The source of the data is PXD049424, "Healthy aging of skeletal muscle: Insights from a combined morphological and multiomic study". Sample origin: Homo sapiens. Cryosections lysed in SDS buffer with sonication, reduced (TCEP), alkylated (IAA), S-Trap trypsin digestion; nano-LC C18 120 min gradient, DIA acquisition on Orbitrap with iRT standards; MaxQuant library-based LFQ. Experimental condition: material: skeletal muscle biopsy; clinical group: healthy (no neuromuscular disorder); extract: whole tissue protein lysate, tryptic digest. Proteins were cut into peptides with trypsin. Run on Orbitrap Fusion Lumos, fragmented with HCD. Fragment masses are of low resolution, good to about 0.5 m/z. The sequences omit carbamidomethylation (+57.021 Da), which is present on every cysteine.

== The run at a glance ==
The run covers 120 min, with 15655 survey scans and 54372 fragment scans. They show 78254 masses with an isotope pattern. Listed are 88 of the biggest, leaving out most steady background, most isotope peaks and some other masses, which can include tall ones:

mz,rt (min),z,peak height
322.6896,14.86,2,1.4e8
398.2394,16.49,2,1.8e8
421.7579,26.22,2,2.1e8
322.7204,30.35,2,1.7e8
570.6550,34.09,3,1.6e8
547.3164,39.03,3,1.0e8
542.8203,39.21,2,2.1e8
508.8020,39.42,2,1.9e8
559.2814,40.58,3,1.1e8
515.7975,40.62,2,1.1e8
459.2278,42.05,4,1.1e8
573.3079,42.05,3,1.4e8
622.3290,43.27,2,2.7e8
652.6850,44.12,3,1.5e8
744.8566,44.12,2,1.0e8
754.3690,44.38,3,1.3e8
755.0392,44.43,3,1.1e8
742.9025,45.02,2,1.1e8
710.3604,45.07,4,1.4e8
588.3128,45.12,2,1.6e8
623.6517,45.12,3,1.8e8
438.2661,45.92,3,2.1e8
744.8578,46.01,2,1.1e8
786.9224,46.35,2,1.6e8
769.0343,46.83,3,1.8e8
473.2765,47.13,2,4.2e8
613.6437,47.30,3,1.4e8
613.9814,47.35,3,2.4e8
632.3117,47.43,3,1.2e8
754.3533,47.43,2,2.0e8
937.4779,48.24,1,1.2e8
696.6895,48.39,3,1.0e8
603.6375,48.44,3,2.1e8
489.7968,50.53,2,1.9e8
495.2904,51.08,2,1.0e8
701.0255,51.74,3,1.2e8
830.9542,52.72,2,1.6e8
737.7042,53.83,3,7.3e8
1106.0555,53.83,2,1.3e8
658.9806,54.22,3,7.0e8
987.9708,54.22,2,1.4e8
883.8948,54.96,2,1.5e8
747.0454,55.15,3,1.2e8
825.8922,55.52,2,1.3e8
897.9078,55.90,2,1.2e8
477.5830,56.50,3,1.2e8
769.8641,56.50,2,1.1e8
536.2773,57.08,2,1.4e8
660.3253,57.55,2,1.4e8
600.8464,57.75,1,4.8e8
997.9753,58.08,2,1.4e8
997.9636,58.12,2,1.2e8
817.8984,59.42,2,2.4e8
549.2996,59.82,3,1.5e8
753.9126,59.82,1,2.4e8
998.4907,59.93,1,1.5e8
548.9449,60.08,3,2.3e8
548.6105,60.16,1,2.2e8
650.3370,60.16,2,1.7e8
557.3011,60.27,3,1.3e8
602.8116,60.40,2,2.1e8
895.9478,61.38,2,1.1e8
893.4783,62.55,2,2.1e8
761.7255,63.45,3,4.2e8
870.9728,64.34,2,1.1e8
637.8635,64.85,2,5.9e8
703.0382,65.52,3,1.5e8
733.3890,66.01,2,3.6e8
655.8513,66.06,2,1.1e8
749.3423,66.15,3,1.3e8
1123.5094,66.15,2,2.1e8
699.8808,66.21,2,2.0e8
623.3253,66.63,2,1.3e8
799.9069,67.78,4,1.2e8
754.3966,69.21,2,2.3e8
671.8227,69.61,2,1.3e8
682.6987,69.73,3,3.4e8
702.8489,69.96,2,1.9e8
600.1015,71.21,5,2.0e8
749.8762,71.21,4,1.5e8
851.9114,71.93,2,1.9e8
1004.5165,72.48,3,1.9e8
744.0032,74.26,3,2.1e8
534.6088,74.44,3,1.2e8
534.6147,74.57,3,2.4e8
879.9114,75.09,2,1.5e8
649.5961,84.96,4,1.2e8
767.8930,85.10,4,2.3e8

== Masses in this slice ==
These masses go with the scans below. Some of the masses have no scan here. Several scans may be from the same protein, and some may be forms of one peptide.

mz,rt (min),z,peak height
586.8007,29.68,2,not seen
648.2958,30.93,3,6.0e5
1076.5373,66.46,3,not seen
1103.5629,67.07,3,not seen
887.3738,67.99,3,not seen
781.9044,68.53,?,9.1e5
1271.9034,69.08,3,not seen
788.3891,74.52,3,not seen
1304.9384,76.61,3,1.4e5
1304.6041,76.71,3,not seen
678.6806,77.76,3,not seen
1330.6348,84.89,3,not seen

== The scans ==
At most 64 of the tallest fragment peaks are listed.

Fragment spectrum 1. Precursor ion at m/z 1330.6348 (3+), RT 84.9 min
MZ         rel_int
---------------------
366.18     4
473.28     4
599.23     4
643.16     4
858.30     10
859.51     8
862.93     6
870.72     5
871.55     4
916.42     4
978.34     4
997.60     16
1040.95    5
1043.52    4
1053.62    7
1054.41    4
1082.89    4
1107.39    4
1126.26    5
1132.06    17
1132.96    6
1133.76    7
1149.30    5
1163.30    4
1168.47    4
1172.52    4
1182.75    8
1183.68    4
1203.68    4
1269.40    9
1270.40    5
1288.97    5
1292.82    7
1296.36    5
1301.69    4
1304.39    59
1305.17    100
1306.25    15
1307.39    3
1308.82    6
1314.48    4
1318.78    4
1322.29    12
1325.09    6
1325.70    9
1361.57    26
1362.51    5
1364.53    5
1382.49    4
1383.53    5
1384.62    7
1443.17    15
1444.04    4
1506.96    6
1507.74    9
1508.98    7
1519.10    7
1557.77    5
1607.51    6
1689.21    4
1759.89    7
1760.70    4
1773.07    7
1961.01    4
Assignments: 473.28 [b4], 599.23 [b6-H2O], 858.30 [y16++], 997.60 [y18++], 1132.06 [y21++], 1182.75 [y22++], 1269.40 [b11], 1270.40 [b11 13C], 1301.69 [b23++], 1304.39 [y24++], 1361.57 [y25++], 1364.53 [b12-H2O], 1382.49 [b12], 1443.17 [y26++], 1607.51 [y29++]
Interpretation: DNKDGSCTVEYIPFTPGDYDVN(deam)ITFGGRPIPGSPFR
Confidence: very low
Not ruled out: none in contention
From: Filamin-C (FLNC, Q14315), if the peptide is right

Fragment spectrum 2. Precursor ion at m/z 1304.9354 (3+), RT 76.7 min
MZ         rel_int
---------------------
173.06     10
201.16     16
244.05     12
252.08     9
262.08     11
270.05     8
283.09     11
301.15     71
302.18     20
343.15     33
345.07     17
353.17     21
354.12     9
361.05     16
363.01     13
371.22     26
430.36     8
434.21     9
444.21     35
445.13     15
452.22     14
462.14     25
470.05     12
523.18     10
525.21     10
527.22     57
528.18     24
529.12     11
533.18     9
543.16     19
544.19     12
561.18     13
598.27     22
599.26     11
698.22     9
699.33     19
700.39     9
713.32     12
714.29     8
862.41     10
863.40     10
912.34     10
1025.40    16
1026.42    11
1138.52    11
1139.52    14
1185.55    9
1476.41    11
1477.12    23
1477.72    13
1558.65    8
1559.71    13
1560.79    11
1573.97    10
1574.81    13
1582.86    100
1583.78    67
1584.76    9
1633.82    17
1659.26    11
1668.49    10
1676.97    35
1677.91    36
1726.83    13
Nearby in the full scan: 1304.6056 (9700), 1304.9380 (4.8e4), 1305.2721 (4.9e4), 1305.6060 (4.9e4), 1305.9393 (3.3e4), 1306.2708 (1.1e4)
Assignments: 173.06 [a2], 201.16 [b2], 283.09 [y3-H2O], 301.15 [y3], 343.15 [b3-H2O], 361.05 [b3], 434.21 [a4], 444.21 [b4-H2O], 462.14 [b4], 527.22 [y5], 528.18 [y5 13C], 543.16 [b5-H2O], 561.18 [b5], 598.27 [y6], 599.26 [y6 13C], 699.33 [y7], 700.39 [y7 13C], 862.41 [y8], 1025.40 [y9], 1026.42 [y9 13C], 1138.52 [y10], 1477.12 [y27++], 1558.65 [y14], 1582.86 [y29++], 1676.97 [y31++]
Interpretation: VTCTVSTPDGAELDVDVVEN(deam)HDGTFDIYYTAPEPGK
Confidence: very low
Not ruled out: VTCTVSTPDGAELDVDVVENHDGTFDIYYTAPEPGK via the M+1 peak [very low]
From: Filamin-C (FLNC, Q14315), if the peptide is right

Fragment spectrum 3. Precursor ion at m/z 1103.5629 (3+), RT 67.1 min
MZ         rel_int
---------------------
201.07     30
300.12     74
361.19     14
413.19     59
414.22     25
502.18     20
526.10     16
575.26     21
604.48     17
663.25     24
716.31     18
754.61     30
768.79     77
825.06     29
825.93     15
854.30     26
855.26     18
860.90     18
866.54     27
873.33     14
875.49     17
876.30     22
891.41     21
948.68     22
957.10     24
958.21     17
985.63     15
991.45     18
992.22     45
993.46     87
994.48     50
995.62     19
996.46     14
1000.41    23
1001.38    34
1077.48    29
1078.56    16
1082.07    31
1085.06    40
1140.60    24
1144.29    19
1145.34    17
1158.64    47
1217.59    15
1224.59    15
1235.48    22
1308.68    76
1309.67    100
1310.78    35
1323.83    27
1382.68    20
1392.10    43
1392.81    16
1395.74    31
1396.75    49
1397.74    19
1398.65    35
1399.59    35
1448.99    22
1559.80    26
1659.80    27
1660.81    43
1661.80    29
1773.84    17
Assignments: none made
Interpretation: none found

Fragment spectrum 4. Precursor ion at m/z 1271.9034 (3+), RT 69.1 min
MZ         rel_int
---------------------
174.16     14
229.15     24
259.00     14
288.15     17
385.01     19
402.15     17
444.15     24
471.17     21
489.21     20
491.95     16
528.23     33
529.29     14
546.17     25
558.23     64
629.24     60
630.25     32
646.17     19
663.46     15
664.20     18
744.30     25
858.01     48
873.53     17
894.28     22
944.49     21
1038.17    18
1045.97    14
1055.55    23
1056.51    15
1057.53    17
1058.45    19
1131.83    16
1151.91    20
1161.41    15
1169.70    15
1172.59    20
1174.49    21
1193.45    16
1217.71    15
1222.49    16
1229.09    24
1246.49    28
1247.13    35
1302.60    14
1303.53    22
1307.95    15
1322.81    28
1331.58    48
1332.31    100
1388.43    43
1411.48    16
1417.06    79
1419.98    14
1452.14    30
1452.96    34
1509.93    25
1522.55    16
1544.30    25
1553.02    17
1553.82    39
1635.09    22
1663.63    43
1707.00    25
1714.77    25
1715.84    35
Assignments: 288.15 [b2], 385.01 [b3-NH3], 402.15 [b3], 444.15 [y3-NH3], 471.17 [b4-H2O], 489.21 [b4], 546.17 [b5], 558.23 [y4], 629.24 [y5], 630.25 [y5 13C], 744.30 [y6], 858.01 [y15++], 894.28 [b8-NH3], 944.49 [y8], 1045.97 [y18++], 1057.53 [y9], 1151.91 [y20-NH3++ or y20-H2O++], 1172.59 [y10], 1193.45 [b23++], 1246.49 [y22++], 1303.53 [y23++], 1331.58 [y24++], 1388.43 [y25++], 1417.06 [y26++], 1452.14 [y27++], 1509.93 [y28++], 1544.30 [y29-H2O++], 1553.02 [y29++], 1635.09 [y30++], 1663.63 [y31++], 1707.00 [y32++], 1714.77 [y15]
Interpretation: (ac)-MNNSGYSDAGLGLGDETDEMPSTEKDLAEDAPWKK
Confidence: high
Not ruled out: none in contention
From: Filamin-C (FLNC, Q14315)

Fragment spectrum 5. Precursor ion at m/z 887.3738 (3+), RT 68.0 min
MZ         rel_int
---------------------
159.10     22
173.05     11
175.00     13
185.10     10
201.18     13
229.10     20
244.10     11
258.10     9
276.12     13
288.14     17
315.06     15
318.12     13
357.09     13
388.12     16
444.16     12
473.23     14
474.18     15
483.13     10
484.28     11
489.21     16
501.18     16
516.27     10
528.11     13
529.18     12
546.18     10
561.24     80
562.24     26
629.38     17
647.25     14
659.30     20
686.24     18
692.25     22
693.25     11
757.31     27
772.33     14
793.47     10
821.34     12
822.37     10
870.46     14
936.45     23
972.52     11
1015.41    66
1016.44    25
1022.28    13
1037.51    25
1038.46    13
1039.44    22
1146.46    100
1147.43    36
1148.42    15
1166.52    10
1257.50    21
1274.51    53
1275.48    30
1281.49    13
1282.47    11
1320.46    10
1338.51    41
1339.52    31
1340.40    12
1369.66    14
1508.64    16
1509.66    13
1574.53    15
Against scan 4, the neutral mass is about 1153.59 Da lighter. Recurring here: that scan's b2, b4 and b5. Moved by the same mass: that scan's y15 to 561.24 (y5 here).
Assignments: 258.10 [y2-H2O], 276.12 [y2], 288.14 [b2], 489.21 [b4], 546.18 [b5], 561.24 [y5], 562.24 [y5 13C], 692.25 [b6-NH3 or y6], 821.34 [y7], 936.45 [y8], 1037.51 [y9], 1038.46 [y9 13C], 1039.44 [b10], 1166.52 [y10], 1257.50 [b24++], 1281.49 [y11], 1282.47 [y11 13C], 1338.51 [y12], 1339.52 [y12 13C], 1508.64 [y14], 1509.66 [y14 13C]
Interpretation: (ac)-MNNSGYSDAGLGLGDETDEMPSTEK
Confidence: high
Not ruled out: none in contention
From: Filamin-C (FLNC, Q14315)

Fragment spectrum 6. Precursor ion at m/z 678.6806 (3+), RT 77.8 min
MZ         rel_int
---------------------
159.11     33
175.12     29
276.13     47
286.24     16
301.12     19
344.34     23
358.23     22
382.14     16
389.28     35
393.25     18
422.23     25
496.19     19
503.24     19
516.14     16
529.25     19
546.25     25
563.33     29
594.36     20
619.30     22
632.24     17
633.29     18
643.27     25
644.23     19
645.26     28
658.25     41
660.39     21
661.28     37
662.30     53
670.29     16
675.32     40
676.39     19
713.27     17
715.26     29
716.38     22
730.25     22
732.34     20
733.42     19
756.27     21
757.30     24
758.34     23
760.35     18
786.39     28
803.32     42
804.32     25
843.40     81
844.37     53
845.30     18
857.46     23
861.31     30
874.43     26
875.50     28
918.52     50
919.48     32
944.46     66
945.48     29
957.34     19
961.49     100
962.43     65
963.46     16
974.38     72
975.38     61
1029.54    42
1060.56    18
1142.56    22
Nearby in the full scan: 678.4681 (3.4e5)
Assignments: 159.11 [immonium W], 175.12 [y1], 276.13 [y2], 382.14 [b4], 389.28 [y3], 529.25 [y4-NH3], 546.25 [y4], 660.39 [y11++], 675.32 [y5], 676.39 [y5 13C], 715.26 [b6], 786.39 [y6-NH3], 803.32 [y6], 804.32 [y6 13C], 843.40 [b7], 844.37 [b7 13C], 857.46 [y7-NH3], 874.43 [y7], 961.49 [y8], 962.43 [y8 13C], 974.38 [b8], 1060.56 [y9], 1142.56 [b10-H2O]
Interpretation: IPGNWFQMVSAQER(cit)LTR
Confidence: fairly high
Not ruled out: none in contention
From: Filamin-C (FLNC, Q14315)

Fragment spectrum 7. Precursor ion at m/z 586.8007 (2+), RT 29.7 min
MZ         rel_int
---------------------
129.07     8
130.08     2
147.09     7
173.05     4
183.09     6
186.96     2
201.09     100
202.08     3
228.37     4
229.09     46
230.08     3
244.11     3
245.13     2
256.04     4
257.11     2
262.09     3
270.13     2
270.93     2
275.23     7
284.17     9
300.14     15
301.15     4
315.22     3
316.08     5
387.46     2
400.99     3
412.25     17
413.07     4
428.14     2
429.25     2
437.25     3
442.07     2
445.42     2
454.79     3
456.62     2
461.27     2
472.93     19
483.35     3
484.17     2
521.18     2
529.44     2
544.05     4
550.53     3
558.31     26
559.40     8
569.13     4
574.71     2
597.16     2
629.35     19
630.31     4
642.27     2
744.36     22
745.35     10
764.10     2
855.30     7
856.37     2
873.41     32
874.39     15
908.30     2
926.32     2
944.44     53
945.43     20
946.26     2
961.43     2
Relative to scan 4, the neutral mass is about 2641.10 Da lighter. The peaks in common include scan 4's y4, y5, y6 and y8.
Assignments: 129.07 [y1-H2O], 147.09 [y1], 201.09 [a2], 229.09 [b2], 275.23 [y2], 300.14 [b3], 315.22 [y5++], 429.25 [b4], 437.25 [y7++], 461.27 [y3], 472.93 [y8++], 558.31 [y4], 559.40 [y4 13C], 629.35 [y5], 630.31 [y5 13C], 744.36 [y6], 745.35 [y6 13C], 873.41 [y7], 874.39 [y7 13C], 944.44 [y8], 945.43 [y8 13C]
Interpretation: DLAEDAPWKK
Confidence: high
Not ruled out: none in contention
From: Filamin-C (FLNC, Q14315) (or a close relative)

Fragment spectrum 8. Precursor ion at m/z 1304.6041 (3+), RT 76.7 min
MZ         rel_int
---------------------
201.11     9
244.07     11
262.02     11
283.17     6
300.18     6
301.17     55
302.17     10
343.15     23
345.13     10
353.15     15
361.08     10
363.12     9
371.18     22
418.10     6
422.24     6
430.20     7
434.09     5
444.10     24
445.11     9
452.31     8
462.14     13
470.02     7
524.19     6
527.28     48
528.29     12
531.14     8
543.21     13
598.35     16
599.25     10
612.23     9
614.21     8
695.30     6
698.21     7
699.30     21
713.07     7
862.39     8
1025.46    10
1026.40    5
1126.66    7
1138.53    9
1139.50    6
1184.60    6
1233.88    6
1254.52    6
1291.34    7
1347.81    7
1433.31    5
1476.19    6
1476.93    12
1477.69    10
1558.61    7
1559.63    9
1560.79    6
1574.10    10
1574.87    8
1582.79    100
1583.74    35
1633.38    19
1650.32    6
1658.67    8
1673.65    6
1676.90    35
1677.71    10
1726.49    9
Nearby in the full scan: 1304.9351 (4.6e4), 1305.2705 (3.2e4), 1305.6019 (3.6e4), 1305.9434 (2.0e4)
Assignments: 201.11 [b2], 283.17 [y3-H2O], 301.17 [y3], 343.15 [b3-H2O], 361.08 [b3], 430.20 [y4], 434.09 [a4], 444.10 [b4-H2O], 445.11 [b4-H2O 13C], 462.14 [b4], 527.28 [y5], 528.29 [y5 13C], 543.21 [b5-H2O], 598.35 [y6], 699.30 [y7], 862.39 [y8], 1025.46 [y9], 1026.40 [y9 13C], 1126.66 [y20++], 1138.53 [y10], 1139.50 [y10 13C], 1233.88 [y22++], 1291.34 [y23++], 1347.81 [y24++], 1476.19 [y27++], 1558.61 [y14], 1673.65 [y15]
Interpretation: VTCTVSTPDGAELDVDVVENHDGTFDIYYTAPEPGK
Confidence: high
Not ruled out: none in contention
From: Filamin-C (FLNC, Q14315)

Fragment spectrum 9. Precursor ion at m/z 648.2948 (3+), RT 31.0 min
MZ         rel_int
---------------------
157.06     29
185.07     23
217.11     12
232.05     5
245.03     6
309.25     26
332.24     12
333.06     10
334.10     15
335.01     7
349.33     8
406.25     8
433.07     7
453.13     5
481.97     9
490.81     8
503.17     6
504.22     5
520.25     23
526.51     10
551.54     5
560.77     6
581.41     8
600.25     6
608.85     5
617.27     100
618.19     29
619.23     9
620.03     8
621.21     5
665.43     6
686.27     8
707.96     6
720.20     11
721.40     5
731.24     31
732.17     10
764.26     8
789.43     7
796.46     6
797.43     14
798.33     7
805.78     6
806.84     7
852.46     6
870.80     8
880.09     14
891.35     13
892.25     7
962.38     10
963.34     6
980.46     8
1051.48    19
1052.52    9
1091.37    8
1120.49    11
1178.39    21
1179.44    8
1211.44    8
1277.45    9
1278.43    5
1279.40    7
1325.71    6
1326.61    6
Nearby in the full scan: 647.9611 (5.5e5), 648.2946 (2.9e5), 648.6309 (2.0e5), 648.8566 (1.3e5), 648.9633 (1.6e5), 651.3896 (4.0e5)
Assignments: 157.06 [a2 or y1-H2O], 185.07 [b2], 309.25 [y5++], 332.24 [b3], 406.25 [y3], 481.97 [y8++ or b9-H2O++], 490.81 [b9++], 503.17 [y4-NH3], 520.25 [y4], 526.51 [b10++], 600.25 [y5-NH3], 617.27 [y5], 618.19 [y5 13C], 665.43 [b6], 707.96 [y12++], 731.24 [y6], 732.17 [y6 13C], 764.26 [b7], 805.78 [y14++], 891.35 [y7], 892.25 [y7 13C], 962.38 [y8], 963.34 [y8 13C], 980.46 [b9], 1051.48 [b10], 1052.52 [b10 13C], 1091.37 [y9], 1178.39 [y10], 1179.44 [y10 13C], 1211.44 [b11], 1277.45 [y11], 1278.43 [y11 13C], 1325.71 [b12]
Interpretation: SPFPVHVSEACNPNACR via the M+1 peak
Confidence: fairly high
Not ruled out: none in contention
From: Filamin-C (FLNC, Q14315)

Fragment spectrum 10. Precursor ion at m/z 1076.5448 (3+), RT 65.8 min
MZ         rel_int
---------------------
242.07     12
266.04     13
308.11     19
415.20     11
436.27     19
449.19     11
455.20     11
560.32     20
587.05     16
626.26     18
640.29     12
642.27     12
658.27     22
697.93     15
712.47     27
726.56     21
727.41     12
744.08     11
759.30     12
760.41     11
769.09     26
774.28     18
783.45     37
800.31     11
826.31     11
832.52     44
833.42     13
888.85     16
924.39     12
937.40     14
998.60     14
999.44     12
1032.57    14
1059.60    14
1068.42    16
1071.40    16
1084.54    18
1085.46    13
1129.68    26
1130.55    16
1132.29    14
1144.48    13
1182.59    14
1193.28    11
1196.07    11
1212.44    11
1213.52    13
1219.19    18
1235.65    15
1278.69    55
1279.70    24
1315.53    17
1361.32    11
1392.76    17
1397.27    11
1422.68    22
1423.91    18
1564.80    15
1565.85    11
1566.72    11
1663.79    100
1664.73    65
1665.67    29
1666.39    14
Assignments: 308.11 [b3], 436.27 [b4], 560.32 [y5], 658.27 [y6-NH3 or b12++], 726.56 [b13++], 774.28 [y7], 832.52 [y15++], 888.85 [y16++], 937.40 [y8], 1084.54 [y9], 1085.46 [y9 13C], 1212.44 [y10], 1361.32 [b25-H2O++], 1422.68 [y12], 1564.80 [b14], 1565.85 [b14 13C], 1663.79 [y15], 1664.73 [y15 13C]
Interpretation: GLHQMGIKYDGNHIPGSPLQFYVDAINSR
Confidence: fairly high
Not ruled out: none in contention
From: Filamin-C (FLNC, Q14315)

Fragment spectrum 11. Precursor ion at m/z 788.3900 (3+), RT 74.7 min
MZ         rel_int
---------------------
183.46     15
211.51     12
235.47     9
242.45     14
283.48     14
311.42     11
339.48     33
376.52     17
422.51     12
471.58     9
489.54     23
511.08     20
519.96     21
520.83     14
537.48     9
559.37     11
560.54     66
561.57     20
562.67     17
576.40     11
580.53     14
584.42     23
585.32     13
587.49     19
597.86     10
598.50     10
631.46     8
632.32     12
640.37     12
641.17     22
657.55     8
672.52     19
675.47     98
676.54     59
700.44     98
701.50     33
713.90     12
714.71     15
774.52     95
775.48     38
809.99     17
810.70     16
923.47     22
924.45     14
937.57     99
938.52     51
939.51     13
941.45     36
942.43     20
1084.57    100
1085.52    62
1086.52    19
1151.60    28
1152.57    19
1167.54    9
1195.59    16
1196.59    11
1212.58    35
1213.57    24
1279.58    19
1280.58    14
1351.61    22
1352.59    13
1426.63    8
Against scan 10, this peptide measures about 864.46 Da lighter. The peaks in common include that scan's y5, y7, y8, y9 and y10. Moved by the same mass: that scan's b14 to 700.44 (b6 here).
Assignments: 471.58 [b9++], 519.96 [b10++], 559.37 [a5], 560.54 [y5], 561.57 [y5 13C], 576.40 [b11++], 597.86 [y10-H2O++], 631.46 [b12-H2O++], 640.37 [b12++], 675.47 [y6], 700.44 [b6], 701.50 [b6 13C], 713.90 [b13++], 774.52 [y7], 775.48 [y7 13C], 923.47 [b9-H2O], 937.57 [y8], 938.52 [y8 13C], 941.45 [b9], 942.43 [b9 13C], 1084.57 [y9], 1085.52 [y9 13C], 1151.60 [b11], 1152.57 [b11 13C], 1212.58 [y10], 1213.57 [y10 13C], 1279.58 [b12], 1280.58 [b12 13C], 1426.63 [b13]
Interpretation: YDGNHIPGSPLQFYVDAINSR
Confidence: high
Not ruled out: none in contention
From: Filamin-C (FLNC, Q14315)

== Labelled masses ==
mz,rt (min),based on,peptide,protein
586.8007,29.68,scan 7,DLAEDAPWKK,FLNC (or a close relative)
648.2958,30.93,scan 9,SPFPVHVSEACNPNACR via the M+1 peak,FLNC
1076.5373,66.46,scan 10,GLHQMGIKYDGNHIPGSPLQFYVDAINSR,FLNC
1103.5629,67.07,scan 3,no label,-
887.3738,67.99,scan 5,(ac)-MNNSGYSDAGLGLGDETDEMPSTEK,FLNC
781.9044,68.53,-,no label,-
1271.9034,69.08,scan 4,(ac)-MNNSGYSDAGLGLGDETDEMPSTEKDLAEDAPWKK,FLNC
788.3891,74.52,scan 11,YDGNHIPGSPLQFYVDAINSR,FLNC
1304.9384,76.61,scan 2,VTCTVSTPDGAELDVDVVEN(deam)HDGTFDIYYTAPEPGK (only a guess),"FLNC, if the peptide is right"
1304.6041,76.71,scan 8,VTCTVSTPDGAELDVDVVENHDGTFDIYYTAPEPGK,FLNC
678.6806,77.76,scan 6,IPGNWFQMVSAQER(cit)LTR,FLNC
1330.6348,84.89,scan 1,DNKDGSCTVEYIPFTPGDYDVN(deam)ITFGGRPIPGSPFR (only a guess),"FLNC, if the peptide is right"

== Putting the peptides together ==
- Scans 4, 5, 6, 7, 8, 9, 10 and 11: 8 peptides of Filamin-C (FLNC, Q14315). These scans cover residues 2-36, 462-478, 1678-1713, 1832-1860 and 2160-2176 of its 2725 residues. 1 of the peptides could also come from a close relative. Scans 1 and 2 may belong here too.